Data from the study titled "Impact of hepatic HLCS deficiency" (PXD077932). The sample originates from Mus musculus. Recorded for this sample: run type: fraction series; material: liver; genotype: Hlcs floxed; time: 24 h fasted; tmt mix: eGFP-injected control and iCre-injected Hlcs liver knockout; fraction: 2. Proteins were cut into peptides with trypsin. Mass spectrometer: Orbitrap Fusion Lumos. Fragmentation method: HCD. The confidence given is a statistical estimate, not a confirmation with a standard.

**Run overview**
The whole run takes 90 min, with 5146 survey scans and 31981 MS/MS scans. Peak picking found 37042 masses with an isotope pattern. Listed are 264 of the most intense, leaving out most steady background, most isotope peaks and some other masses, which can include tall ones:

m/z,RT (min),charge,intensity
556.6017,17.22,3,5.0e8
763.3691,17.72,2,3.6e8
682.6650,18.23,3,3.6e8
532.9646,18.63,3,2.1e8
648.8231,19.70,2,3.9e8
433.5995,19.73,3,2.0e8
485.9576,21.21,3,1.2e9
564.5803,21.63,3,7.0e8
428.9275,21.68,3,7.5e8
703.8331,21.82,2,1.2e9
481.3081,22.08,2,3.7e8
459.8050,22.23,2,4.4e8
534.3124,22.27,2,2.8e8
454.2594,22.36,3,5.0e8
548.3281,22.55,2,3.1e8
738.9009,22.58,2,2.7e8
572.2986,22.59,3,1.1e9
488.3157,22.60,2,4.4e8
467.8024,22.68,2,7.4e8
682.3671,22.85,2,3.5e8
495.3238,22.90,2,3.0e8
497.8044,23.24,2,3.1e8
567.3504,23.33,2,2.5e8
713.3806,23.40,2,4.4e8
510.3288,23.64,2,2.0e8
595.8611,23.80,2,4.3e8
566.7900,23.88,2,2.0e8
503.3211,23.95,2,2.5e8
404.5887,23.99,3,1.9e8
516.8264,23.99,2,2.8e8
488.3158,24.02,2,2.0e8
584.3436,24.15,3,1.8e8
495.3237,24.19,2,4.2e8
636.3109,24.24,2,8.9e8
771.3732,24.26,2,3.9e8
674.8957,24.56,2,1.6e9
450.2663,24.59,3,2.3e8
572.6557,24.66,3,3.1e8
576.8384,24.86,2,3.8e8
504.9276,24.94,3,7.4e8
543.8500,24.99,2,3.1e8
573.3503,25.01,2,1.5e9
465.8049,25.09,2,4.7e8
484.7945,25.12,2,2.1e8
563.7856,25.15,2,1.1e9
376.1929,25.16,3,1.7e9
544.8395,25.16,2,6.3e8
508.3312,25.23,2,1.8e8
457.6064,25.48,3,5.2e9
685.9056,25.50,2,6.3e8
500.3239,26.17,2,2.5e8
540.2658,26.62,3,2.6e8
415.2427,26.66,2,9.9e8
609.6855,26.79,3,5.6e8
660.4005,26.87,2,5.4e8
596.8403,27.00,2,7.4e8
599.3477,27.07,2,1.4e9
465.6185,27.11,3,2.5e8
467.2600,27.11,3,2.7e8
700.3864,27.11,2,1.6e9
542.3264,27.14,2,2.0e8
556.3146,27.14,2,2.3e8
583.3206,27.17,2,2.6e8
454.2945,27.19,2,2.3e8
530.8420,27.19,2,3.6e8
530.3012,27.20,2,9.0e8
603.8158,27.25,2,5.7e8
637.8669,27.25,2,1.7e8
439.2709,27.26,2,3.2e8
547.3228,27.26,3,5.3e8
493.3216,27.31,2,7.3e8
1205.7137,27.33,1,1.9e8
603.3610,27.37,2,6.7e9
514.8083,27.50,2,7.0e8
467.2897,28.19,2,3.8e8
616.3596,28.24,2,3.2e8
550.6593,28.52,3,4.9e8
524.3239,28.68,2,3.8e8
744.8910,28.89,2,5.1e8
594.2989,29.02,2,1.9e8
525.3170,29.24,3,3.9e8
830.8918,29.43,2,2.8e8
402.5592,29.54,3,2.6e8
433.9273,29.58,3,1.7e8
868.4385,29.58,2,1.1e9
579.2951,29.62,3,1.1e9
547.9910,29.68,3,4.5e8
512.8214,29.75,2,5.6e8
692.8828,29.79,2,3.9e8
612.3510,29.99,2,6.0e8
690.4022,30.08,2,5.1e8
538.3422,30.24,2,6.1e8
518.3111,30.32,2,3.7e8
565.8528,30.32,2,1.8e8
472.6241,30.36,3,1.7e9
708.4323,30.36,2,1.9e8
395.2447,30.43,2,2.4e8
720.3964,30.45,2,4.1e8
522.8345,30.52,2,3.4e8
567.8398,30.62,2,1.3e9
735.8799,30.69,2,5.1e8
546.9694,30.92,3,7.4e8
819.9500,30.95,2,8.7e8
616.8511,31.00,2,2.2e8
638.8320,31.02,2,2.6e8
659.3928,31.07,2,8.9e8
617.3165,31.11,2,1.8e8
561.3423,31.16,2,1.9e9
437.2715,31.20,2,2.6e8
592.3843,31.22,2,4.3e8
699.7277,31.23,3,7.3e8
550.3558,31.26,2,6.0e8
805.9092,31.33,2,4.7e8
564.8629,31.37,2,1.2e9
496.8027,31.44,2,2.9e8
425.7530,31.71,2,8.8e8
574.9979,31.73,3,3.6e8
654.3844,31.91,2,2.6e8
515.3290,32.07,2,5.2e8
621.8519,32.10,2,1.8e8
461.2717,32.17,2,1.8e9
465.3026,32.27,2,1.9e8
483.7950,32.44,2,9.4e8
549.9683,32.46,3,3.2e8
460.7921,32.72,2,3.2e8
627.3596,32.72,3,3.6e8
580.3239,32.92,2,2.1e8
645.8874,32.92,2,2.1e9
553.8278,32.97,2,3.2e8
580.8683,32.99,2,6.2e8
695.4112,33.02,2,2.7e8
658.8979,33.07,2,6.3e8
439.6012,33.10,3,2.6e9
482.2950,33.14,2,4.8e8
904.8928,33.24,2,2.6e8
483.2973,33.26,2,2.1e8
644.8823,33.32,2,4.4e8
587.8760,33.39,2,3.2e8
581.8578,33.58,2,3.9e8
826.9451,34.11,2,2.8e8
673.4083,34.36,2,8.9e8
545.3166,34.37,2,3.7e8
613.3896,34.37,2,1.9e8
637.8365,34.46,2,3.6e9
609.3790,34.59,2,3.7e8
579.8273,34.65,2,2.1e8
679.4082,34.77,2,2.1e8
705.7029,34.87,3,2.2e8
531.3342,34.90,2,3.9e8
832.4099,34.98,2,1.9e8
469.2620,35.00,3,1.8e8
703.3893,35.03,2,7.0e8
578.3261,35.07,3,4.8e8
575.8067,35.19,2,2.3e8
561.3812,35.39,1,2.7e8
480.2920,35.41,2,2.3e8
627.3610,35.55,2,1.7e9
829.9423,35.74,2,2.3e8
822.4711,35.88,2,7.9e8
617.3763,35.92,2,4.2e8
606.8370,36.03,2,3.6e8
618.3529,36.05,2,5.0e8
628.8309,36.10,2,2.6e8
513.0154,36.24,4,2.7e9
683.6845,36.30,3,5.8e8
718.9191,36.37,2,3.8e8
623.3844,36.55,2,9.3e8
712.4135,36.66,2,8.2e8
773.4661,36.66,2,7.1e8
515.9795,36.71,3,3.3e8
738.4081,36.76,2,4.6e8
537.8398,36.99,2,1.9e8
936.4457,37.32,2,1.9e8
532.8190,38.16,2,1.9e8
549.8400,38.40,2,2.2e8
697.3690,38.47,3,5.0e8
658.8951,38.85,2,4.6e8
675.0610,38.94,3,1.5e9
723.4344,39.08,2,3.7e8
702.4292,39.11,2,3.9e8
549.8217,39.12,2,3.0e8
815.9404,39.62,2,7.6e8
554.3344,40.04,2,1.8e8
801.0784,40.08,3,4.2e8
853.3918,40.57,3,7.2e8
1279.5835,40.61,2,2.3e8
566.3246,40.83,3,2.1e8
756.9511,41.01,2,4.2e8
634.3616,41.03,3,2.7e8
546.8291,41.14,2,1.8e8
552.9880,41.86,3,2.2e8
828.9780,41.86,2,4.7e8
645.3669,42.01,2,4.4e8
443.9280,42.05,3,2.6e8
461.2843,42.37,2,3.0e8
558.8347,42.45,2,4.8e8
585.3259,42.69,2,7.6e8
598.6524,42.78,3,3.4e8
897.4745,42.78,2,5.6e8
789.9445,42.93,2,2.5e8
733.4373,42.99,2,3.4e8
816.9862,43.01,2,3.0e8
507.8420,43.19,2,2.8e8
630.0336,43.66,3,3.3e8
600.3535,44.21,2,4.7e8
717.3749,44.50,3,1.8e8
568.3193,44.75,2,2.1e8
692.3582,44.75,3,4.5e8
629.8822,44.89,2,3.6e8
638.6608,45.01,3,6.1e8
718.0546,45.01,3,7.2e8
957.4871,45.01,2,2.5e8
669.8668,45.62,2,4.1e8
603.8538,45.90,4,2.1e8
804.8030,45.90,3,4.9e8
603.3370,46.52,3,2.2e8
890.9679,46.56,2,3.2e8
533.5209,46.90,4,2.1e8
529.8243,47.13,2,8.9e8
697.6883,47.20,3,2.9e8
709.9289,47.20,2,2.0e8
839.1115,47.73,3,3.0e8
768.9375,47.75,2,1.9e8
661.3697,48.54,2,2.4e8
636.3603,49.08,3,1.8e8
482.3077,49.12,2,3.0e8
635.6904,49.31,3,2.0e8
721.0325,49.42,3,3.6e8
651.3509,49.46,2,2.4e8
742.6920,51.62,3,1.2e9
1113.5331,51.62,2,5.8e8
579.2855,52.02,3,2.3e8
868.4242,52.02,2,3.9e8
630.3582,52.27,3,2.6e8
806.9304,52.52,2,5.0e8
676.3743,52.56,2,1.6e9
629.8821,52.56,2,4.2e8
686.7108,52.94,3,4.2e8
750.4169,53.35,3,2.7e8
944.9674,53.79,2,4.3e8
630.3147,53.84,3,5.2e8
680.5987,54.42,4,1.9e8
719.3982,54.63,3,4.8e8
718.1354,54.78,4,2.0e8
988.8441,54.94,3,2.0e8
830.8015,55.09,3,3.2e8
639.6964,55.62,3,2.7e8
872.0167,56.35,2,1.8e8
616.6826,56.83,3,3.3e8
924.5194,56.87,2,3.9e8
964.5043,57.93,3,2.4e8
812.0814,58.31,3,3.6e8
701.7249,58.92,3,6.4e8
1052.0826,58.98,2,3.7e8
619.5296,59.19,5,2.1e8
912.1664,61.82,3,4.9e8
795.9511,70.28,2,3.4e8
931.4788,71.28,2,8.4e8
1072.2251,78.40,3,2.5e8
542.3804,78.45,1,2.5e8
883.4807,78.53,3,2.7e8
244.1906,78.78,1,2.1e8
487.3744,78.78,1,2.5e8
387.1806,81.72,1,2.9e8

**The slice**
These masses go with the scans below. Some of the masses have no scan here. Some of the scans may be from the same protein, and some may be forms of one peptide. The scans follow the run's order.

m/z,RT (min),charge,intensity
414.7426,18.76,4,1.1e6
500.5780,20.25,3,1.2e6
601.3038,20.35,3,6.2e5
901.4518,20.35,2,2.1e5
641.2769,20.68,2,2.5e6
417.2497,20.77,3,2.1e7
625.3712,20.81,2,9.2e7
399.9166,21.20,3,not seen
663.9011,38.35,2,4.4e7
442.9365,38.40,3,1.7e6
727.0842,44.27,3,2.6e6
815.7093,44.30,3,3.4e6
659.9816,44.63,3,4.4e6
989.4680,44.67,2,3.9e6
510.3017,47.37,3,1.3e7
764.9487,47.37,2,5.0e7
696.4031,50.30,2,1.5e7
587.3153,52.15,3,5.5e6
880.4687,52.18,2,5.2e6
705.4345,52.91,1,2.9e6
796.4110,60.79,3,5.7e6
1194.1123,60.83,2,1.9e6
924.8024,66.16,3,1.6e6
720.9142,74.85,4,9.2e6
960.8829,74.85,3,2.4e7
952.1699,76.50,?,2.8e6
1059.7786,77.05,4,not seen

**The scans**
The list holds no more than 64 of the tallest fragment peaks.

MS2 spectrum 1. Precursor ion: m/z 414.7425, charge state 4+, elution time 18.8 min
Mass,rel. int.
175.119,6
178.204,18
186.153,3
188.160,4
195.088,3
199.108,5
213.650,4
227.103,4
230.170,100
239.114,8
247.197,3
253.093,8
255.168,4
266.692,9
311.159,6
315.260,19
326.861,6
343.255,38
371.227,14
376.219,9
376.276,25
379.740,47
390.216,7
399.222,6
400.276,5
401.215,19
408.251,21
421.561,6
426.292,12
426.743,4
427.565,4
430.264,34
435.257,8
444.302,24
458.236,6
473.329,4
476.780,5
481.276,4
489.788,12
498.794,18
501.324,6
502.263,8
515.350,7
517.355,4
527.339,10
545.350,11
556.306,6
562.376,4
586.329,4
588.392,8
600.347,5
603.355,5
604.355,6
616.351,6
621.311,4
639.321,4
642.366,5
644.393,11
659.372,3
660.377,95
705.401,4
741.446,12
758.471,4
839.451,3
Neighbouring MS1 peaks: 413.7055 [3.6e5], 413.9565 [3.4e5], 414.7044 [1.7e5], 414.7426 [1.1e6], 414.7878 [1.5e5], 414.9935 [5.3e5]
Matched peaks: whole tag at 230.170, b4 at 660.377, y4++ at 379.740, b1 at 343.255, y5++ at 430.264, y1 at 376.276, b2 at 444.302, a1 at 315.260, y6++ at 498.794, y4-NH3++ at 371.227, b2-H2O at 426.292, y6-H2O++ at 489.788, y4-NH3 at 741.446, b3 at 545.350, y3-NH3 at 644.393, b3-H2O at 527.339, y2++ at 266.692, internal DH at 253.093, internal HT at 239.114, b5-H2O++ at 390.216, y2-NH3 at 515.350, b5++ at 399.222, y7++ at 556.306, internal TP at 199.108, b4-H2O at 642.366, y4 at 758.471, a3 at 517.355, internal PE at 227.103, b9+++ at 427.565
Top hit: [TMT6plex]-LTTDHTPERK[TMT6plex] (99%)
Source protein: Protein phosphatase Mn(2+)-dependent 1K (Ppm1k, Q8BXN7)

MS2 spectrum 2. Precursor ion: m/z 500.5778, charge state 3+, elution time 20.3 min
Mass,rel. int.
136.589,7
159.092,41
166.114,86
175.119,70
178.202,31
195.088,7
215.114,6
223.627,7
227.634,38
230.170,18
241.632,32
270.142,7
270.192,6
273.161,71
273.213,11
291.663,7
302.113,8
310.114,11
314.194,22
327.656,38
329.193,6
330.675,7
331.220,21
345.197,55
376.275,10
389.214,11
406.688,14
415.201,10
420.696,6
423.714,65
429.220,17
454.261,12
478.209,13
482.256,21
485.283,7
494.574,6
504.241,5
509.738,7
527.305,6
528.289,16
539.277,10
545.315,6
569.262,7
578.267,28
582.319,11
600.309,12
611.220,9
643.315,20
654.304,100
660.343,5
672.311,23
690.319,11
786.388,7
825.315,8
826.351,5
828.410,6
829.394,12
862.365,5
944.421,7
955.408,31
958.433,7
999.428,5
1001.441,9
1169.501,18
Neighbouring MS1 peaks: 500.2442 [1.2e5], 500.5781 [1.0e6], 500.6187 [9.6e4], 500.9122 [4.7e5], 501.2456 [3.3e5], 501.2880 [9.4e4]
Matched peaks: b4 at 654.304, y2++ at 166.114, y4++ at 273.161, y1 at 175.119, y6++ at 423.714, b1 at 345.197, immonium W at 159.092, b4++ at 327.656, b2++ at 241.632, b6 at 955.408, y9++ at 578.267, y2-NH3 at 314.194, b2 at 482.256, y2 at 331.220, y5-NH3 at 643.315, b8 at 1169.501, whole tag at 230.170, y3-NH3 at 429.220, y4-NH3 at 528.289, b6++ at 478.209, y6-NH3 at 829.394, a2 at 454.261, internal HGD at 310.114, b3 at 539.277, y6-NH3++ at 415.201, y8-NH3 at 1001.441, internal DW at 302.113, y5++ at 330.675, y3++ at 223.627, internal HG at 195.088, y9-H2O++ at 569.262, y7-NH3 at 944.421, y8++ at 509.738, b3++ at 270.142, y4 at 545.315, y4-H2O at 527.305, prec-H2O+++ at 494.574, y6-H2O at 828.410, b5++ at 420.696, y3-NH3++ at 215.114, y5 at 660.343
Top hit: [TMT6plex]-DHGDWDVDRR (99%)
Source protein: Protein CREG1 (Creg1, O88668)

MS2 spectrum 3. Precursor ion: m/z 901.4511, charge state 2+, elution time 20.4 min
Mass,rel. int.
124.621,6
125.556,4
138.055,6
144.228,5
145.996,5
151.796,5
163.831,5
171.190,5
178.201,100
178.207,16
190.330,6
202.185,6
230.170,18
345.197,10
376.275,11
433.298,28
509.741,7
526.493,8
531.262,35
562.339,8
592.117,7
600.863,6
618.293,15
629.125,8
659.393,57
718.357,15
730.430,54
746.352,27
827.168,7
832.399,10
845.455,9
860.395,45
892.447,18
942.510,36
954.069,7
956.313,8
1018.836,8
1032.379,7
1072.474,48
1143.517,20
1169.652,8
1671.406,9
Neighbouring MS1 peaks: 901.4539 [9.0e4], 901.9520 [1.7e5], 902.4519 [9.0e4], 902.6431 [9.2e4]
Matched peaks: y4 at 659.393, y5 at 730.430, b8 at 1072.474, b6 at 860.395, y7 at 942.510, b3 at 531.262, y2 at 433.298, b5 at 746.352, b9 at 1143.517, whole tag at 230.170, prec-H2O++ at 892.447, a5 at 718.357, b4 at 618.293, y1 at 376.275, a6 at 832.399, b1 at 345.197, y6 at 845.455, y3 at 562.339
Top hit: [TMT6plex]-DADSQNPDAPEGK[TMT6plex] (99%)
Source protein: Coatomer subunit alpha (Copa, Q8CIE6)

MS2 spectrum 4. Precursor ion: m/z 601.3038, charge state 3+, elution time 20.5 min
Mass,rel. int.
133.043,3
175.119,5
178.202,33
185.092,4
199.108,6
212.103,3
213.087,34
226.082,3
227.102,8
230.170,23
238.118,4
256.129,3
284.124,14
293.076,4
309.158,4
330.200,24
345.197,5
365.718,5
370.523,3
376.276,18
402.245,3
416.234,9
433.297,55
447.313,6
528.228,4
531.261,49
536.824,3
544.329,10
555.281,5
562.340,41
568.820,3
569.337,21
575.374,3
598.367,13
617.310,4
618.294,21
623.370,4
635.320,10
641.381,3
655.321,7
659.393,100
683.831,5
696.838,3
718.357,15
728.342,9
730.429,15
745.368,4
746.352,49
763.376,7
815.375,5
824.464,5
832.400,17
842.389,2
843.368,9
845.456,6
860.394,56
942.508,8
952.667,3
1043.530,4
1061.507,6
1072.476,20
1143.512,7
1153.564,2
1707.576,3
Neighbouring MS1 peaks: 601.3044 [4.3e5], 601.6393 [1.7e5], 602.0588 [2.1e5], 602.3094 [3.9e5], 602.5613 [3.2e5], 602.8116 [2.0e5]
Same neutral mass as scan 3, at another charge and at about the same time. Recurring here: scan 3's b9, y1, y2, y3, y4, y5, y6 and y7.
Matched peaks: y4 at 659.393, b6 at 860.394, y2 at 433.297, b3 at 531.261, b5 at 746.352, y3 at 562.340, internal PD at 213.087, y4++ at 330.200, whole tag at 230.170, b4 at 618.294, b8 at 1072.476, y1 at 376.276, a6 at 832.400, a5 at 718.357, y5 at 730.429, internal PDA at 284.124, y3-H2O at 544.329, b6-NH3 at 843.368, b2 at 416.234, b5-H2O at 728.342, y7 at 942.508, internal PE at 227.102, b9 at 1143.512, internal PE-CO at 199.108, y6 at 845.456, y5++ at 365.718, b1 at 345.197, internal PD-CO at 185.092, internal NP at 212.103, y4-H2O at 641.381, b6-H2O at 842.389
Top hit: [TMT6plex]-DADSQNPDAPEGK[TMT6plex] (99%)
Source protein: Coatomer subunit alpha (Copa, Q8CIE6)

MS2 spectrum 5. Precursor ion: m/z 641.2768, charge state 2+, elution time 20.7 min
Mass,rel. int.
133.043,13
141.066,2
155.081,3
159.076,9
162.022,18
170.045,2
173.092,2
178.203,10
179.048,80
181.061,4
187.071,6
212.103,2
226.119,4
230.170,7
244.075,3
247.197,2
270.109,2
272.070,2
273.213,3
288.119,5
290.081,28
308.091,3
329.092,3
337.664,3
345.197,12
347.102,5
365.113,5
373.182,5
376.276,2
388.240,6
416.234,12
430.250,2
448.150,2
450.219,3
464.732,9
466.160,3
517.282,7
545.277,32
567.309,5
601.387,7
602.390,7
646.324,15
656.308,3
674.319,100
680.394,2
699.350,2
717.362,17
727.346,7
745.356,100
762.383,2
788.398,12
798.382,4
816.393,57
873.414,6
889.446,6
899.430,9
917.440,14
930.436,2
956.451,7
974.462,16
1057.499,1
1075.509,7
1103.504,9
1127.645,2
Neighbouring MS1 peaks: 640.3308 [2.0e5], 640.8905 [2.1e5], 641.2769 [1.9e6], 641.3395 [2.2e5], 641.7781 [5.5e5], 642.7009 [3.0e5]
Matched peaks: b4 at 674.319, b5 at 745.356, y1 at 179.048, b6 at 816.393, b3 at 545.277, y2-H2O at 290.081, a5 at 717.362, b8 at 974.462, a4 at 646.324, b7 at 917.440, immonium C(cam) at 133.043, b2 at 416.234, b1 at 345.197, a6 at 788.398, b7-H2O at 899.430, b9 at 1103.504, internal TG at 159.076, whole tag at 230.170, b5-H2O at 727.346, a3 at 517.282, b8-H2O at 956.451, a9 at 1075.509, internal GE at 187.071, a7 at 889.446, a2 at 388.240, y3 at 365.113, internal TGE at 288.119, y3-H2O at 347.102, b6-H2O at 798.382, internal AT-H2O at 155.081, y2 at 308.091, b4-H2O at 656.308, y4 at 466.160, internal TG-H2O at 141.066, internal TGE-H2O at 270.109, internal AT at 173.092, y4-H2O at 448.150
Top hit: [TMT6plex]-DAEEAATGEC[Carbamidomethyl] (99%)
Source protein: Kininogen-1 (Kng1, O08677)

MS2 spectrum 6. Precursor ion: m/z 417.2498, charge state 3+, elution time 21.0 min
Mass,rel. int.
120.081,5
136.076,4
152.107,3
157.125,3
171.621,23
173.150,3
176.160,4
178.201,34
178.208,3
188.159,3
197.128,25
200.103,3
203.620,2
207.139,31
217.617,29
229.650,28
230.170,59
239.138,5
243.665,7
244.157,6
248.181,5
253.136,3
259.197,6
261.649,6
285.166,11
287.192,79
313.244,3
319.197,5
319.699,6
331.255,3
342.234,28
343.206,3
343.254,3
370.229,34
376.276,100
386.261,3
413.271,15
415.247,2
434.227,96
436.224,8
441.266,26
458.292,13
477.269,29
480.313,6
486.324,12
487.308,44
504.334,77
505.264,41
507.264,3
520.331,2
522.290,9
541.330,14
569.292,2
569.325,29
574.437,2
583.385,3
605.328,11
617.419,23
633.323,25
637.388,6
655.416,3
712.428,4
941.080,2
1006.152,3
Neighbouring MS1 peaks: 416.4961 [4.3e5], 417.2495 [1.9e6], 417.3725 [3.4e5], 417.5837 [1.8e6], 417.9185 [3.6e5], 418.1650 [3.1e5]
Matched peaks: y1 at 376.276, b2 at 434.227, b1 at 287.192, y2 at 504.334, whole tag at 230.170, y2-NH3 at 487.308, b3 at 505.264, b2-CH4SO at 370.229, a3 at 477.269, b4-CH4SO at 569.325, b3-CH4SO at 441.266, b4 at 633.323, y3 at 617.419, y2-H2O at 486.324, a4 at 605.328, y2-NH3++ at 244.157, a1 at 259.197, internal AQ at 200.103
Top hit: [TMT6plex]-GM[Oxidation]AQIQK[TMT6plex] (99%)
Source protein: Trans-1,2-dihydrobenzene-1,2-diol dehydrogenase (Dhdh, Q9DBB8)

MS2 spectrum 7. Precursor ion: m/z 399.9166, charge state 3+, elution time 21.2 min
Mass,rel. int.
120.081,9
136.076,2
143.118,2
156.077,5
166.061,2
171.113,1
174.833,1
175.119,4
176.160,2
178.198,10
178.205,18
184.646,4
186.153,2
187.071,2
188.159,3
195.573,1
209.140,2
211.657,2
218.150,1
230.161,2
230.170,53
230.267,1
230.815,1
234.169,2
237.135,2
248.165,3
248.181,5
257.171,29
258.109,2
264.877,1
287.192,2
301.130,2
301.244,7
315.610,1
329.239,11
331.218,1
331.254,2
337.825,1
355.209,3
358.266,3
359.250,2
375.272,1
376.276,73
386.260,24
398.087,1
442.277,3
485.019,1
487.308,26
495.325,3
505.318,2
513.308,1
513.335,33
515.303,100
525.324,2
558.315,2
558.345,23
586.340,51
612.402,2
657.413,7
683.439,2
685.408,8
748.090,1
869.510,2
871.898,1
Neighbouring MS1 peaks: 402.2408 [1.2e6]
Matched peaks: b3 at 515.303, y1 at 376.276, whole tag at 230.170, b4 at 586.340, y2 at 513.335, y2++ at 257.171, a3 at 487.308, b2 at 386.260, a4 at 558.345, b1 at 329.239, b5 at 685.408, a5 at 657.413, a1 at 301.244, a2 at 358.266, y2-H2O at 495.325, internal GEA at 258.109, y3 at 612.402, internal VH at 237.135, internal GE at 187.071, internal VH-CO at 209.140, y1-NH3 at 359.250, y6 at 869.510, internal AV-CO at 143.118, y4 at 683.439, internal AV at 171.113
Top hit: [TMT6plex]-VGEAVHK[TMT6plex] (99%)
Source protein: Serpin A12 (Serpina12, Q7TMF5)

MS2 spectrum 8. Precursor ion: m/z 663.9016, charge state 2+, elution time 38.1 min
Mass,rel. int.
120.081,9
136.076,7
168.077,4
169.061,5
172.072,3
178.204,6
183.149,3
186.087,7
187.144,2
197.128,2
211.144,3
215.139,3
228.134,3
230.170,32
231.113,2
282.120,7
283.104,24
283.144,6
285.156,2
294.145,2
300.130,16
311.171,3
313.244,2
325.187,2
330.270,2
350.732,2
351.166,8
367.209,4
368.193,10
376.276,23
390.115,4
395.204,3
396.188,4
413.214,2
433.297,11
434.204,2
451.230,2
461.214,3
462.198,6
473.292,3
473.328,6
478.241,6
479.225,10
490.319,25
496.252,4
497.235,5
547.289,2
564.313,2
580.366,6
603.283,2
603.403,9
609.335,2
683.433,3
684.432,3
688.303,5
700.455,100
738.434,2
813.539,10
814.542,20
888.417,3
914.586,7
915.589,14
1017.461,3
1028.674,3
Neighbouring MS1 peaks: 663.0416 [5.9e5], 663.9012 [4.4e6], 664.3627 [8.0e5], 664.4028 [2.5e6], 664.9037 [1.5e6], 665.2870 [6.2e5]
Matched peaks: y4 at 700.455, whole tag at 230.170, y2 at 490.319, b3-NH3 at 283.104, y1 at 376.276, b3 at 300.130, y5 at 813.539, y3 at 603.403, b2 at 186.087, b3-H2O at 282.120, y6 at 914.586, b2-NH3 at 169.061, b5-NH3 at 497.235, b5-H2O at 496.252, b4-NH3 at 396.188, b2-H2O at 168.077, b4-H2O at 395.204, internal LP-CO at 183.149, internal GN at 172.072, internal NL at 228.134, y2-NH3 at 473.292, internal LT at 215.139, internal LP at 211.144, y4-NH3 at 683.433, internal PLN at 325.187, internal GNL at 285.156, b4 at 413.214, internal LT-H2O at 197.128, b6-H2O at 609.335, internal LT-CO at 187.144
Top hit: QGNLTLPLNK[TMT6plex] (99%)
Source protein: NAD kinase 2, mitochondrial (Nadk2, Q8C5H8)

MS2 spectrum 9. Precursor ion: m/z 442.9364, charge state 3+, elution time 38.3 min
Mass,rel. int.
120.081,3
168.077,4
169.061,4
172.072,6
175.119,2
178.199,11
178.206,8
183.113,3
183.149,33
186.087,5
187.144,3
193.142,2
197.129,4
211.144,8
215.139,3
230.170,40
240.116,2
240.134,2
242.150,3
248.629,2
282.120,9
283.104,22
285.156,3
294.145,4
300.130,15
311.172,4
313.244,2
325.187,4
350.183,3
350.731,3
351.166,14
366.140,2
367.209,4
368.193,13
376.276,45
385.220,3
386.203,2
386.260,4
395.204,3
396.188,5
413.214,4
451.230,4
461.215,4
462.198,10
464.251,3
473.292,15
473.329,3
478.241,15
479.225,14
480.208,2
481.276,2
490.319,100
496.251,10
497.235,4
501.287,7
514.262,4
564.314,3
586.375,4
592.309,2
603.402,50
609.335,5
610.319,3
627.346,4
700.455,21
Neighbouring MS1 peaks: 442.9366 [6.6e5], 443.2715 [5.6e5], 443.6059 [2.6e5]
Same neutral mass as scan 8, at another charge and at about the same time. The peaks in common include scan 8's b2, b3, b4, y1, y2, y3 and y4.
Matched peaks: y2 at 490.319, y3 at 603.402, y1 at 376.276, whole tag at 230.170, internal LP-CO at 183.149, b3-NH3 at 283.104, y4 at 700.455, b3 at 300.130, y2-NH3 at 473.292, b5-H2O at 496.251, b3-H2O at 282.120, internal LP at 211.144, internal GN at 172.072, b4-NH3 at 396.188, b6-H2O at 609.335, b2 at 186.087, b5-NH3 at 497.235, b2-NH3 at 169.061, internal PLN at 325.187, internal LT-H2O at 197.129, b2-H2O at 168.077, b5 at 514.262, b4 at 413.214, b6 at 627.346, y3-NH3 at 586.375, y4++ at 350.731, b4-H2O at 395.204, internal LT-CO at 187.144, a4 at 385.220, b6-NH3 at 610.319, internal LT at 215.139, internal GNL at 285.156, internal GNLT at 386.203
Top hit: QGNLTLPLNK[TMT6plex] (99%)
Source protein: NAD kinase 2, mitochondrial (Nadk2, Q8C5H8)

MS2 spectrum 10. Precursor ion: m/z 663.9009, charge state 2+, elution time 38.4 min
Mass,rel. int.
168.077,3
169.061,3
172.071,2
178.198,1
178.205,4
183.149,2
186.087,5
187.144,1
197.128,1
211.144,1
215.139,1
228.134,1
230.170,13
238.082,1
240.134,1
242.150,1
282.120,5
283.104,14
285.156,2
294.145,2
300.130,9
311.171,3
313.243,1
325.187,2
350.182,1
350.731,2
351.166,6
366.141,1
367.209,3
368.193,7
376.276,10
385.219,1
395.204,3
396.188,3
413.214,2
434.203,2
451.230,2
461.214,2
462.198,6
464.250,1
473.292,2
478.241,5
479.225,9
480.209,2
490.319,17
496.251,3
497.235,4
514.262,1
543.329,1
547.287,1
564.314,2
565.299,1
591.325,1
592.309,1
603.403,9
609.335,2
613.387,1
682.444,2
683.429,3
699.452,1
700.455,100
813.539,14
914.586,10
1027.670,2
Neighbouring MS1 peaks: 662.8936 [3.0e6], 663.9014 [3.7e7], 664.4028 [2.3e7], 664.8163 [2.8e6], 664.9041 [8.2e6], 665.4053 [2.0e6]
The same neutral mass as scan 9, in a different charge state and at about the same time. Shared peaks include scan 9's b2, b3, b4, b5, y1, y2, y3 and y4.
Matched peaks: y4 at 700.455, y2 at 490.319, y5 at 813.539, b3-NH3 at 283.104, whole tag at 230.170, y1 at 376.276, y6 at 914.586, b3 at 300.130, y3 at 603.403, b2 at 186.087, b3-H2O at 282.120, b5-NH3 at 497.235, b5-H2O at 496.251, b4-NH3 at 396.188, b4-H2O at 395.204, b2-NH3 at 169.061, y4-NH3 at 683.429, b2-H2O at 168.077, y7 at 1027.670, internal LP-CO at 183.149, b6-H2O at 609.335, y4-H2O at 682.444, internal PLN at 325.187, internal GNL at 285.156, y2-NH3 at 473.292, internal GN at 172.071, b4 at 413.214, internal LP at 211.144, internal NL at 228.134, a4 at 385.219, internal LT at 215.139, internal LT-H2O at 197.128, b5 at 514.262, internal LT-CO at 187.144
Top hit: QGNLTLPLNK[TMT6plex] (99%)
Source protein: NAD kinase 2, mitochondrial (Nadk2, Q8C5H8)

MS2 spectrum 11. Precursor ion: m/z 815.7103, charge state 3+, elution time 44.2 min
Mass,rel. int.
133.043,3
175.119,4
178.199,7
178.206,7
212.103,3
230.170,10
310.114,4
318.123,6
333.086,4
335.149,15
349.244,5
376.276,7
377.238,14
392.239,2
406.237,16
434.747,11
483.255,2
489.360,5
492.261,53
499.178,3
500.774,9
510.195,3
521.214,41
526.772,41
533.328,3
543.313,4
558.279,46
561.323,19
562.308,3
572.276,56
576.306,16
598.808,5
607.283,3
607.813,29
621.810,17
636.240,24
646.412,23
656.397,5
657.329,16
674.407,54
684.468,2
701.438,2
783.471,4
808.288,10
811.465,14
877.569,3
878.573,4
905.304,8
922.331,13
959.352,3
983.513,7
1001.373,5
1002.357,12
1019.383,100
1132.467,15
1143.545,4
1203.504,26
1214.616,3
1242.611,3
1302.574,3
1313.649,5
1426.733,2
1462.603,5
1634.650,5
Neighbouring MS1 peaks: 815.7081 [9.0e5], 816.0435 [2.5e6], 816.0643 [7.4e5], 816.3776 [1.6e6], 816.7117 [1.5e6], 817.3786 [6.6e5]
Matched peaks: y9 at 1019.383, b8++ at 572.276, b4 at 674.407, b7++ at 492.261, y4 at 521.214, y11 at 1203.504, y5 at 636.240, a4 at 646.412, b3 at 561.323, b9++ at 621.810, b10++ at 657.329, b5++ at 406.237, y2 at 335.149, y10 at 1132.467, b5 at 811.465, b1 at 377.238, y8 at 922.331, y9-NH3 at 1002.357, b6++ at 434.747, y7 at 808.288, whole tag at 230.170, y8-NH3 at 905.304, b7 at 983.513, y2-NH3 at 318.123, y9-H2O at 1001.373, a1 at 349.244, b10 at 1313.649, y15 at 1634.650, y13 at 1462.603, b4-H2O at 656.397, a5 at 783.471, y5-NH3++ at 310.114, internal GDC[Carbamidomethyl] at 333.086, b8 at 1143.545, y1 at 175.119, b3-H2O at 543.313, y12 at 1302.574, b9 at 1242.611, internal PN at 212.103, immonium C(cam) at 133.043, internal PNGDD at 499.178, a9 at 1214.616, y9++ at 510.195, internal PSLHGD at 607.283, a3 at 533.328, b7-H2O++ at 483.255, b11 at 1426.733
Top hit: [TMT6plex]-FPSLHGDC[Carbamidomethyl]VALPNGDDGEC[Carbamidomethyl]R (99%)
Source protein: Kininogen-1 (Kng1, O08677)

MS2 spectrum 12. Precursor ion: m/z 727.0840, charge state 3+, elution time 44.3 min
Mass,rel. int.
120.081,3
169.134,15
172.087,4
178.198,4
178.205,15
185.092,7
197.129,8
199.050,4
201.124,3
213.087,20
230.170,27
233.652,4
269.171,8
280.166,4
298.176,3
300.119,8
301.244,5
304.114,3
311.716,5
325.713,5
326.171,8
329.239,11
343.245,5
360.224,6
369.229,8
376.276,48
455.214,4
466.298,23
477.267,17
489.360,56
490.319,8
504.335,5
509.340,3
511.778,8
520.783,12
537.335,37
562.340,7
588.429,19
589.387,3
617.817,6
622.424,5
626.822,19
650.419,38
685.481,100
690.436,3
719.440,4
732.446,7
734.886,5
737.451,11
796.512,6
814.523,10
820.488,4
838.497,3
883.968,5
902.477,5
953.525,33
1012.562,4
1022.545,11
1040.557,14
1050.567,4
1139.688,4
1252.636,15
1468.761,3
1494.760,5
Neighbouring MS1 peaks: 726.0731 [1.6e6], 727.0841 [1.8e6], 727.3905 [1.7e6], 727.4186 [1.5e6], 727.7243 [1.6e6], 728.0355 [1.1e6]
Matched peaks: y4 at 685.481, y2 at 489.360, y1 at 376.276, b4 at 650.419, b3 at 537.335, b7 at 953.525, whole tag at 230.170, b2 at 466.298, internal PD at 213.087, b10++ at 626.822, y3 at 588.429, b7++ at 477.267, b10 at 1252.636, internal PV-CO at 169.134, b8 at 1040.557, b8++ at 520.783, b1 at 329.239, b8-H2O at 1022.545, b5 at 737.451, y5 at 814.523, internal PDL at 326.171, b8-H2O++ at 511.778, b5++ at 369.229, internal PV at 197.129, b3++ at 269.171, internal DSP at 300.119, internal SP at 185.092, y5-H2O at 796.512, b10-H2O++ at 617.817, b5-H2O++ at 360.224, b4++ at 325.713, y4++ at 343.245, b12 at 1494.760, a1 at 301.244, a4 at 622.424, b2++ at 233.652, b6-H2O at 820.488, internal PDLE at 455.214, a8 at 1012.562, b5-H2O at 719.440, y8 at 1139.688, a3 at 509.340, b6 at 838.497, internal IS at 201.124, internal STD at 304.114
Top hit: [TMT6plex]-VHAISTDSPDLEPVLK[TMT6plex] (99%)
Source protein: Kininogen-1 (Kng1, O08677)

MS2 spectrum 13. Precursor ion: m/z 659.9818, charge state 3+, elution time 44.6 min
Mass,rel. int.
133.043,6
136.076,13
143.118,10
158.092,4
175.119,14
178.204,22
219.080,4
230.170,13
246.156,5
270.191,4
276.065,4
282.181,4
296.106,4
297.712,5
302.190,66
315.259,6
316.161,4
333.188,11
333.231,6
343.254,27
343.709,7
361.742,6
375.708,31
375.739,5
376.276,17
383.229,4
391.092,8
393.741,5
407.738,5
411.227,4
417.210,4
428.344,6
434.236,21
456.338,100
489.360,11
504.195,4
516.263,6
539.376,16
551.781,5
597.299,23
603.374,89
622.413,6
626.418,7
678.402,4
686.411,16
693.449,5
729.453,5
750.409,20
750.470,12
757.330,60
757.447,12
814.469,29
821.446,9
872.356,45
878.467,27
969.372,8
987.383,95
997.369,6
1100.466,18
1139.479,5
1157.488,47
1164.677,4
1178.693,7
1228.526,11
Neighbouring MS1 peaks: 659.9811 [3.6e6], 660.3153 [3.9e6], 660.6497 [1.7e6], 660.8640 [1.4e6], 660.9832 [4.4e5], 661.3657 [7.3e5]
Matched peaks: b2 at 456.338, y8 at 987.383, b3 at 603.374, y6 at 757.330, y10 at 1157.488, y7 at 872.356, b6-CH4SO at 814.469, b1 at 343.254, b6 at 878.467, y5 at 597.299, y4 at 434.236, b4 at 750.409, y9 at 1100.466, b3-CH4SO at 539.376, b4-CH4SO at 686.411, y1 at 175.119, immonium Y at 136.076, whole tag at 230.170, b5-CH4SO at 757.447, y11 at 1228.526, y3 at 333.188, b5 at 821.446, internal DDC[Carbamidomethyl] at 391.092, y8-H2O at 969.372, a1 at 315.259, immonium C(cam) at 133.043, a2 at 428.344, y2 at 246.156, y10-H2O at 1139.479, y3-NH3 at 316.161, internal DC[Carbamidomethyl] at 276.065, internal M[Oxidation]A at 219.080, y4-NH3 at 417.210, y1-NH3 at 158.092
Top hit: [TMT6plex]-LLM[Oxidation]M[Oxidation]AGIDDC[Carbamidomethyl]YTSAR (99%)
Source protein: Small ribosomal subunit protein uS5 (Rps2, P25444)

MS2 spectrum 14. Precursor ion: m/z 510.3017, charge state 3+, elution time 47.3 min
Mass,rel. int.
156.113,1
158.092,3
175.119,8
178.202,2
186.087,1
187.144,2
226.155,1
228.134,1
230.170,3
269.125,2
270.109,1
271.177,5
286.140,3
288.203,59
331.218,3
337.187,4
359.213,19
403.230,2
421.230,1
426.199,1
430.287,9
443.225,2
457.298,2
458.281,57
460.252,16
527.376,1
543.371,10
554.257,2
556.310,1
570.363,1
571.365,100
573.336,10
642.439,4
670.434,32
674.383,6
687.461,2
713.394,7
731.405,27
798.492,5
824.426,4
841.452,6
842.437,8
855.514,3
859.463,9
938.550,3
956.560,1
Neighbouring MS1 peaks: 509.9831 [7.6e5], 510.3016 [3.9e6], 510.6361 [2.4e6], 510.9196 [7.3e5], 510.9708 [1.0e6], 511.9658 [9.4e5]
Matched peaks: b3 at 571.365, y2 at 288.203, b2 at 458.281, b4 at 670.434, y7 at 731.405, b1 at 359.213, y4 at 460.252, y5 at 573.336, a3 at 543.371, a2 at 430.287, y8 at 859.463, y8-NH3 at 842.437, y1 at 175.119, y7-H2O at 713.394, y8-H2O at 841.452, y6 at 674.383, y2-NH3 at 271.177, b5 at 798.492, a4 at 642.439, b7-H2O at 938.550, b6 at 855.514, a1 at 331.218, whole tag at 230.170, y1-NH3 at 158.092, internal IGD at 286.140, y4-NH3 at 443.225, y3 at 403.230, internal VQ at 228.134, internal QG at 186.087, y8-H2O++ at 421.230, b7 at 956.560, y5-NH3 at 556.310
Top hit: [TMT6plex]-EVLVQGTIGDLR (99%)
Source protein: Trans-1,2-dihydrobenzene-1,2-diol dehydrogenase (Dhdh, Q9DBB8)

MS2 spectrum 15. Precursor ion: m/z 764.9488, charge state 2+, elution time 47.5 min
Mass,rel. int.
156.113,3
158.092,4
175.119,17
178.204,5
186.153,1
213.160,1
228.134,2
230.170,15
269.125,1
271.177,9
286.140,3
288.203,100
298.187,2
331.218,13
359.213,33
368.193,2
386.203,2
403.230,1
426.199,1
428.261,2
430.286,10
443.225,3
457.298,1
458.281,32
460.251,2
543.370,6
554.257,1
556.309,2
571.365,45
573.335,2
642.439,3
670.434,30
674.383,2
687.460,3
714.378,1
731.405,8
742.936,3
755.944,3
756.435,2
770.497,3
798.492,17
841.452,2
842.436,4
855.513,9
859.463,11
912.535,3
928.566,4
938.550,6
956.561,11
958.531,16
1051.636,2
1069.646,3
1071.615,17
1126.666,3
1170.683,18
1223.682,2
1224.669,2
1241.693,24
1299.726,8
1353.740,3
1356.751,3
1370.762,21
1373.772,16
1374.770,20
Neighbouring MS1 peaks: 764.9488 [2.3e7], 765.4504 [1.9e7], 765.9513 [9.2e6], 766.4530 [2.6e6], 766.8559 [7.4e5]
Same neutral mass as scan 14, in a different charge state and at about the same time. Shared peaks include scan 14's y1, y2, y3, y4, y5, y6, y7 and y8.
Matched peaks: y2 at 288.203, b3 at 571.365, b1 at 359.213, b2 at 458.281, b4 at 670.434, b10 at 1241.693, y11 at 1170.683, y10 at 1071.615, y1 at 175.119, b5 at 798.492, y9 at 958.531, whole tag at 230.170, a1 at 331.218, y8 at 859.463, b7 at 956.561, a2 at 430.286, b6 at 855.513, y2-NH3 at 271.177, y7 at 731.405, b7-H2O at 938.550, a3 at 543.370, a7 at 928.566, y1-NH3 at 158.092, y8-NH3 at 842.436, internal IGD at 286.140, a4 at 642.439, prec-H2O++ at 755.944, b8 at 1069.646, b9 at 1126.666, y4-NH3 at 443.225, a5 at 770.497, b8-H2O at 1051.636, y5-NH3 at 556.309, y8-H2O at 841.452, y4 at 460.251, y3-NH3 at 386.203, b10-NH3 at 1224.669, internal VQ at 228.134, y6 at 674.383, b10-H2O at 1223.682, prec-NH3++ at 756.435, y5 at 573.335, y7-NH3 at 714.378, internal VL at 213.160, y3 at 403.230
Top hit: [TMT6plex]-EVLVQGTIGDLR (99%)
Source protein: Trans-1,2-dihydrobenzene-1,2-diol dehydrogenase (Dhdh, Q9DBB8)

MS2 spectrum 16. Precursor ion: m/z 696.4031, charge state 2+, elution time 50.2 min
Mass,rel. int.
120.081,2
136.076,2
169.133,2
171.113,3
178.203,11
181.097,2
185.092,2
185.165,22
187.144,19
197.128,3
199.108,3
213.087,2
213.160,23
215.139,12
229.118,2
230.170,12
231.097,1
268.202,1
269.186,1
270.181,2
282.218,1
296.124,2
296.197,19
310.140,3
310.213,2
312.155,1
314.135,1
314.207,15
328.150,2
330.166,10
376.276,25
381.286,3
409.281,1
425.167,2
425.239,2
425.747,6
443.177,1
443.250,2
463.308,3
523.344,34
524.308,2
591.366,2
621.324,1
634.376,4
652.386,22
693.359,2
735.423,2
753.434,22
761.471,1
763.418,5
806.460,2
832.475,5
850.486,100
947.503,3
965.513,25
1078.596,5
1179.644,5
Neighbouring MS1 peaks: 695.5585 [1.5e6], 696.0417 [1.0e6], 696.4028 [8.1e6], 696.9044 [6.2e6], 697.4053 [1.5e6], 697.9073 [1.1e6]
Matched peaks: y5 at 850.486, y2 at 523.344, y1 at 376.276, y6 at 965.513, b2 at 213.160, a2 at 185.165, y4 at 753.434, y3 at 652.386, b3-H2O at 296.197, internal LT-CO at 187.144, b3 at 314.207, whole tag at 230.170, internal LT at 215.139, internal TID at 330.166, y5++ at 425.747, y5-H2O at 832.475, y7 at 1078.596, y8 at 1179.644, y3-H2O at 634.376, internal PTE-H2O at 310.140, internal PT at 199.108, internal LT-H2O at 197.128, internal PT-CO at 171.113, y6-H2O at 947.503, y4-H2O at 735.423, internal DPT-H2O at 296.124, internal PT-H2O at 181.097, internal ID at 229.118, internal LTID at 443.250, internal DP-CO at 185.092, internal DP at 213.087, internal PTE at 328.150, b5-H2O at 524.308, immonium F at 120.081, internal DPT at 314.135, b4-H2O at 409.281, internal TID-H2O at 312.155, internal DPTE at 443.177, internal TE at 231.097
Top hit: VLTIDPTEFK[TMT6plex] (99%)
Source protein: Coatomer subunit alpha (Copa, Q8CIE6)

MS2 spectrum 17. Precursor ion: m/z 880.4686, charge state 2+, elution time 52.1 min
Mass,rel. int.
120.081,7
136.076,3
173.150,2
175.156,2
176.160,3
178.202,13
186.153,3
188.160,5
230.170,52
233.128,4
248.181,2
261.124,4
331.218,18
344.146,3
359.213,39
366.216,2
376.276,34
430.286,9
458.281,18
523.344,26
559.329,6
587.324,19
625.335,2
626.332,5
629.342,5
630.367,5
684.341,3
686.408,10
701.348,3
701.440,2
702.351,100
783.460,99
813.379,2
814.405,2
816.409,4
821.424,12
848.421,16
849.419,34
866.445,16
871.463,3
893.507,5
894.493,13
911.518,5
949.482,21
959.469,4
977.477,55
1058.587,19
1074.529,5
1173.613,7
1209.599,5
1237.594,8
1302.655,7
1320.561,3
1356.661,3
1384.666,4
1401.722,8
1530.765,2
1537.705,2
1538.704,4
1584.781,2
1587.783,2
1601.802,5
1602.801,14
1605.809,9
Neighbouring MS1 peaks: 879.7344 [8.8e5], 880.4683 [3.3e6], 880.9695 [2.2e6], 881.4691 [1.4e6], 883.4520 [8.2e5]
Matched peaks: b4 at 702.351, y4 at 783.460, b6 at 977.477, whole tag at 230.170, b1 at 359.213, b5 at 849.419, y1 at 376.276, y2 at 523.344, a6 at 949.482, b3 at 587.324, y6 at 1058.587, a1 at 331.218, b2 at 458.281, y5-NH3 at 894.493, a5 at 821.424, y3 at 686.408, a2 at 430.286, y9 at 1401.722, b8 at 1237.594, y8 at 1302.655, immonium F at 120.081, y7 at 1173.613, a3 at 559.329, y5 at 911.518, b7 at 1074.529, a8 at 1209.599, internal PY at 261.124, b9 at 1384.666, internal PY-CO at 233.128, b6-H2O at 959.469, b4-H2O at 684.341, internal VED at 344.146, immonium Y at 136.076, prec-H2O++ at 871.463, a9 at 1356.661
Top hit: [TMT6plex]-EVEDFQPYFK[TMT6plex] (99%)
Source protein: Peroxiredoxin-like 2A (Prxl2a, Q9CYH2)

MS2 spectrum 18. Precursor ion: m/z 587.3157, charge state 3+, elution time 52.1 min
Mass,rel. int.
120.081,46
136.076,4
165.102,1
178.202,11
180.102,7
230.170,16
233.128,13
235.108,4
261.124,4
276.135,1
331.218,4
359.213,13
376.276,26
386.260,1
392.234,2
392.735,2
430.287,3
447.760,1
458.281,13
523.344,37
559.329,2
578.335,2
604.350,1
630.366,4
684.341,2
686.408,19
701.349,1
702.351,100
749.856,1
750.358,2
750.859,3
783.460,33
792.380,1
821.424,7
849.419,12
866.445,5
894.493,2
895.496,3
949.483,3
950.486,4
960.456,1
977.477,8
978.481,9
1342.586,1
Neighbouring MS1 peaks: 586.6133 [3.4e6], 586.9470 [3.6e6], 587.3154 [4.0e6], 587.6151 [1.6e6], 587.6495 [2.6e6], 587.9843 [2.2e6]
Same neutral mass as scan 17, at another charge and at about the same time. The peaks in common include scan 17's b2, b4, b5, b6, y1, y2, y3 and y4.
Matched peaks: b4 at 702.351, immonium F at 120.081, y2 at 523.344, y4 at 783.460, y1 at 376.276, y3 at 686.408, whole tag at 230.170, b2 at 458.281, b1 at 359.213, internal PY-CO at 233.128, b5 at 849.419, b6 isotope at 978.481, b6 at 977.477, a5 at 821.424, immonium Y at 136.076, a6 isotope at 950.486, internal PY at 261.124, a1 at 331.218, a6 at 949.483, a2 at 430.287, y5-NH3 at 894.493, b4-H2O at 684.341, a3 at 559.329, y4++ at 392.234, internal FQ at 276.135, b6-NH3 at 960.456
Top hit: [TMT6plex]-EVEDFQPYFK[TMT6plex] (99%)
Source protein: Peroxiredoxin-like 2A (Prxl2a, Q9CYH2)

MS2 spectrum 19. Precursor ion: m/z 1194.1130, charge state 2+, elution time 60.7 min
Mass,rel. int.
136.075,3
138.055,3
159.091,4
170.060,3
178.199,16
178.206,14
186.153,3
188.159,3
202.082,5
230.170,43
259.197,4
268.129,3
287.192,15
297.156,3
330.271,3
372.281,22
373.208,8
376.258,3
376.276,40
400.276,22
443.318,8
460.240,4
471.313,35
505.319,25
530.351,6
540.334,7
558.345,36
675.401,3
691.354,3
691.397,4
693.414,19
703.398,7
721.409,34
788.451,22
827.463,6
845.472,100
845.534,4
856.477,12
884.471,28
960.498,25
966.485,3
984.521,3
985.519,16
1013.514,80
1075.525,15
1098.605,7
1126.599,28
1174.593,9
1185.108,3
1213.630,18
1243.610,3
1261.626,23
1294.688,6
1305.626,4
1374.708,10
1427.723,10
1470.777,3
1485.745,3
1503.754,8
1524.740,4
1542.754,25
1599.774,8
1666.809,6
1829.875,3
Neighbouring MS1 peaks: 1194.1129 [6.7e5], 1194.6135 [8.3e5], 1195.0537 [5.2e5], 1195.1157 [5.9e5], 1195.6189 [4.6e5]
Matched peaks: y5 at 845.472, b7 at 1013.514, whole tag at 230.170, y1 at 376.276, b4 at 558.345, b3 at 471.313, b5 at 721.409, b6 at 884.471, b8 at 1126.599, y6 at 960.498, b12 at 1542.754, y2 at 505.319, y9 at 1261.626, b2 at 400.276, y4 at 788.451, a2 at 372.281, a5 at 693.414, b9 at 1213.630, a7 at 985.519, y7 at 1075.525, b1 at 287.192, a6 at 856.477, b11 at 1427.723, y10 at 1374.708, y8 at 1174.593, a3 at 443.318, y11 at 1503.754, b13 at 1599.774, b5-H2O at 703.398, b4-H2O at 540.334, a8 at 1098.605, a4 at 530.351, y12 at 1666.809, y5-H2O at 827.463, b10-H2O at 1294.688, immonium W at 159.091, y3 at 691.397, b12-H2O at 1524.740, a1 at 259.197, immonium Y at 136.075, y11-H2O at 1485.745, y13 at 1829.875, prec-H2O++ at 1185.108, y9-H2O at 1243.610
Top hit: [TMT6plex]-GLASYYEISVDDGPWEK[TMT6plex] (99%)
Source protein: NAD kinase 2, mitochondrial (Nadk2, Q8C5H8)

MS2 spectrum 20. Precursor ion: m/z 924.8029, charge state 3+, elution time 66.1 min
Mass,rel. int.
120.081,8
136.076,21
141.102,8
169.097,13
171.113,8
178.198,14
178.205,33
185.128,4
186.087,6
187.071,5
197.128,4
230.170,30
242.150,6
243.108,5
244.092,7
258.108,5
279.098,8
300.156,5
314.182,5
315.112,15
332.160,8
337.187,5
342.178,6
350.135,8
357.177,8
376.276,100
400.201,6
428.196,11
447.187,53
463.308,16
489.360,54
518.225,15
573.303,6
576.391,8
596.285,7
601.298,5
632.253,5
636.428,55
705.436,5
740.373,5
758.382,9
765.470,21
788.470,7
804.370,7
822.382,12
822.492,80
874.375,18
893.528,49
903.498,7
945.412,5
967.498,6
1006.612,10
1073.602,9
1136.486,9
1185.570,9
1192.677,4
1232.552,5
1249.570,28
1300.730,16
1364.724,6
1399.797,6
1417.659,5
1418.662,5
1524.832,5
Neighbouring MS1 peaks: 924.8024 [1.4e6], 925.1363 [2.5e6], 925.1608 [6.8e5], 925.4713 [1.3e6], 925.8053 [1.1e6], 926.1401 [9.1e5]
Matched peaks: y1 at 376.276, y5 at 822.492, y3 at 636.428, y2 at 489.360, internal PAYD at 447.187, y6 at 893.528, whole tag at 230.170, b12 at 1249.570, y4 at 765.470, immonium Y at 136.076, internal PGC[Carbamidomethyl] at 315.112, internal PAYDA at 518.225, internal PA at 169.097, b8 at 822.382, internal PGC[Carbamidomethyl]L at 428.196, y7 at 1006.612, b11 at 1136.486, b8-CH4SO at 758.382, b12-CH4SO at 1185.570, immonium F at 120.081, internal YD at 279.098, internal AYD at 350.135, internal PA-CO at 141.102, internal PAY at 332.160, internal LG at 171.113, internal PGC[Carbamidomethyl]LPA at 596.285, b8-H2O at 804.370, internal LAG at 242.150, b4 at 342.178, y16-NH3++ at 967.498, b2 at 186.087, internal DAL at 300.156, b3 at 243.108, a4 at 314.182, b14 isotope at 1418.662, internal AGE at 258.108, b14 at 1417.659, internal DA at 187.071, b12-NH3 at 1232.552, b6-NH3 at 601.298, y9 at 1192.677, internal AL at 185.128
Top hit: GQGVYLGM[Oxidation]PGC[Carbamidomethyl]LPAYDALAGEFIK[TMT6plex] (99%)
Source protein: Endoplasmic reticulum resident protein 29 (Erp29, P57759)

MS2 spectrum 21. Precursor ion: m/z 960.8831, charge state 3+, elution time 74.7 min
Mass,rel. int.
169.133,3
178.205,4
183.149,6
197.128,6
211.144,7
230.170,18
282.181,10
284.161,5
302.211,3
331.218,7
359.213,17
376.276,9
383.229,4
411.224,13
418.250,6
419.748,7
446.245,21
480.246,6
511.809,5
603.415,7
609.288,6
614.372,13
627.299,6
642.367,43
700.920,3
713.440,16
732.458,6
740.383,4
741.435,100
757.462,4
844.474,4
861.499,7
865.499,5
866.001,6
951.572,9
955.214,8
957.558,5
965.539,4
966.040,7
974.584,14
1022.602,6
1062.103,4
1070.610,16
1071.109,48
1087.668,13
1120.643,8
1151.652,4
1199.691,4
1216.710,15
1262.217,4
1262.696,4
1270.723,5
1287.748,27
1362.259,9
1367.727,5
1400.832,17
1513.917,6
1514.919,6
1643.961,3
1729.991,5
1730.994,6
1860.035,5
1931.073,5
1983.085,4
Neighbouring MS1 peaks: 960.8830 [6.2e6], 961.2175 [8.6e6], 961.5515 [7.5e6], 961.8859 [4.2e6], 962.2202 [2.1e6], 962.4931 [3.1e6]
Matched peaks: b5 at 741.435, b4 at 642.367, y9 at 1287.748, b2 at 446.245, whole tag at 230.170, y10 at 1400.832, b1 at 359.213, a5 at 713.440, y17++ at 1070.610, y8 at 1216.710, y6 at 974.584, internal PLAE at 411.224, a4 at 614.372, y7 at 1087.668, internal PLA at 282.181, b7 at 951.572, y1 at 376.276, prec-NH3+++ at 955.214, y3 at 603.415, y5 at 861.499, internal PL at 211.144, y15++ isotope at 966.040, a1 at 331.218, a2 at 418.250, y11 isotope at 1514.919, b8 at 1022.602, y11 at 1513.917, internal PV at 197.128, y4 at 732.458, y13++ isotope at 866.001, y13 isotope at 1730.994, internal PL-CO at 183.149, internal PLAESE at 627.299, b11 at 1367.727, y13++ at 865.499, internal SPV at 284.161, y13 at 1729.991, y9-NH3 at 1270.723, y6-NH3 at 957.558, b9 at 1151.652, y17-NH3++ at 1062.103, y11++ at 757.462, y5-NH3 at 844.474, y15++ at 965.539, y8-NH3 at 1199.691, internal SPVV at 383.229, internal PV-CO at 169.133, y10++ at 700.920, y3++ at 302.211
Top hit: [TMT6plex]-ESPVVPLAESELLAEILEEARK[TMT6plex] (99%)
Source protein: Trans-1,2-dihydrobenzene-1,2-diol dehydrogenase (Dhdh, Q9DBB8)

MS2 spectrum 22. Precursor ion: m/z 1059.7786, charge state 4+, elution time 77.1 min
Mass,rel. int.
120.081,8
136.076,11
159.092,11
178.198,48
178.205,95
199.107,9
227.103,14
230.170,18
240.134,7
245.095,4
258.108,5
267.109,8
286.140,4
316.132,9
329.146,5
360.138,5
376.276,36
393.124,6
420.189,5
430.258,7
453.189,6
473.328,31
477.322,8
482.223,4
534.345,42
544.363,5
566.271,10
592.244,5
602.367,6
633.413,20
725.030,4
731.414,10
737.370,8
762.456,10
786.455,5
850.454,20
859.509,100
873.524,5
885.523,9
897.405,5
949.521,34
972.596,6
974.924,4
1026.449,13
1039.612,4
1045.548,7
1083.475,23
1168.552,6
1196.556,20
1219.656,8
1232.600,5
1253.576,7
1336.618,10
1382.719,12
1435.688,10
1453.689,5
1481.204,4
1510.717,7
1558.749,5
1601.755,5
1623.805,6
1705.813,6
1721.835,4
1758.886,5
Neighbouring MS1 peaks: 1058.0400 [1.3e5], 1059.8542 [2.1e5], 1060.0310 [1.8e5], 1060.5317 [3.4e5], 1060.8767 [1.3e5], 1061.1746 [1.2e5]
Matched peaks: y6 at 859.509, y3 at 534.345, y1 at 376.276, b9 at 1083.475, y4 at 633.413, b10 at 1196.556, whole tag at 230.170, internal PE at 227.103, b8 at 1026.449, y10 at 1382.719, immonium Y at 136.076, immonium W at 159.092, b12-H2O at 1336.618, b13-H2O at 1435.688, y5 at 762.456, b4 at 566.271, internal PE-CO at 199.107, internal EW at 316.132, y2 at 477.322, y9 at 1219.656, b2 at 267.109, immonium F at 120.081, b14 at 1510.717, y6++ at 430.258, b11 at 1253.576, y7 at 972.596, b3 at 453.189, b15 at 1623.805, b7 at 897.405, internal AQE at 329.146, b13 at 1453.689, internal SNFA at 420.189, internal TEE at 360.138, internal QE at 258.108, internal LGD at 286.140
Top hit: HEWITTEEGIGTVGISNFAQEALGDVVYC[Carbamidomethyl]SLPEVGTK[TMT6plex] (99%)
Source protein: Glycine cleavage system H protein, mitochondrial (Gcsh, Q91WK5)

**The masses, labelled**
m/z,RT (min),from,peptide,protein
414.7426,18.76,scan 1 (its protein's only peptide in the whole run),[TMT6plex]-LTTDHTPERK[TMT6plex],Ppm1k (rests on one peptide)
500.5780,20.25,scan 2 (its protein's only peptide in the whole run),[TMT6plex]-DHGDWDVDRR,Creg1 (rests on one peptide)
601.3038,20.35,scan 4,[TMT6plex]-DADSQNPDAPEGK[TMT6plex],Copa
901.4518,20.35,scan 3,[TMT6plex]-DADSQNPDAPEGK[TMT6plex],Copa
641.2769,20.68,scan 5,[TMT6plex]-DAEEAATGEC[Carbamidomethyl],Kng1
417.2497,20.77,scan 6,[TMT6plex]-GM[Oxidation]AQIQK[TMT6plex],Dhdh
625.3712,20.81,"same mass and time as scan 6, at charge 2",[TMT6plex]-GM[Oxidation]AQIQK[TMT6plex],Dhdh
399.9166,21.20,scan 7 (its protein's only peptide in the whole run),[TMT6plex]-VGEAVHK[TMT6plex],Serpina12 (rests on one peptide)
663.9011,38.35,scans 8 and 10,QGNLTLPLNK[TMT6plex],Nadk2
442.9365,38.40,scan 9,QGNLTLPLNK[TMT6plex],Nadk2
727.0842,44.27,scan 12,[TMT6plex]-VHAISTDSPDLEPVLK[TMT6plex],Kng1
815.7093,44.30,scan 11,[TMT6plex]-FPSLHGDC[Carbamidomethyl]VALPNGDDGEC[Carbamidomethyl]R,Kng1
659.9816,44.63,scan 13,[TMT6plex]-LLM[Oxidation]M[Oxidation]AGIDDC[Carbamidomethyl]YTSAR,Rps2
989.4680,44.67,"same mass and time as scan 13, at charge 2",[TMT6plex]-LLM[Oxidation]M[Oxidation]AGIDDC[Carbamidomethyl]YTSAR,Rps2
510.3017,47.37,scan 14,[TMT6plex]-EVLVQGTIGDLR,Dhdh
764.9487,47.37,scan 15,[TMT6plex]-EVLVQGTIGDLR,Dhdh
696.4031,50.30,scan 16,VLTIDPTEFK[TMT6plex],Copa
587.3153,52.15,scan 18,[TMT6plex]-EVEDFQPYFK[TMT6plex],Prxl2a
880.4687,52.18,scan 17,[TMT6plex]-EVEDFQPYFK[TMT6plex],Prxl2a
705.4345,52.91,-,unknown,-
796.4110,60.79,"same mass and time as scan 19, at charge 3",[TMT6plex]-GLASYYEISVDDGPWEK[TMT6plex],Nadk2
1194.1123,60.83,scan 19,[TMT6plex]-GLASYYEISVDDGPWEK[TMT6plex],Nadk2
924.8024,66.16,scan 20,GQGVYLGM[Oxidation]PGC[Carbamidomethyl]LPAYDALAGEFIK[TMT6plex],Erp29
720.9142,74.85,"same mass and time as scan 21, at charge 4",[TMT6plex]-ESPVVPLAESELLAEILEEARK[TMT6plex],Dhdh
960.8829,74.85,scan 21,[TMT6plex]-ESPVVPLAESELLAEILEEARK[TMT6plex],Dhdh
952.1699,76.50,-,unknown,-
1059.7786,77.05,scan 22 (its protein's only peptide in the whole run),HEWITTEEGIGTVGISNFAQEALGDVVYC[Carbamidomethyl]SLPEVGTK[TMT6plex],Gcsh (rests on one peptide)

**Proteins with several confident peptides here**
- Scans 3, 4 and 16: 2 peptides of Coatomer subunit alpha (Copa, Q8CIE6). These scans cover residues 399-411 and 589-598 of its 1224 residues.
- Scans 5, 11 and 12: 3 peptides of Kininogen-1 (Kng1, O08677). These scans cover residues 98-107, 145-160 and 210-229 of its 661 residues.
- Scans 6, 14, 15 and 21: 3 peptides of Trans-1,2-dihydrobenzene-1,2-diol dehydrogenase (Dhdh, Q9DBB8). These scans cover residues 137-148, 245-251 and 301-322 of its 333 residues.
- Scans 8, 9, 10 and 19: 2 peptides of NAD kinase 2, mitochondrial (Nadk2, Q8C5H8). These scans cover residues 296-312 and 351-360 of its 452 residues.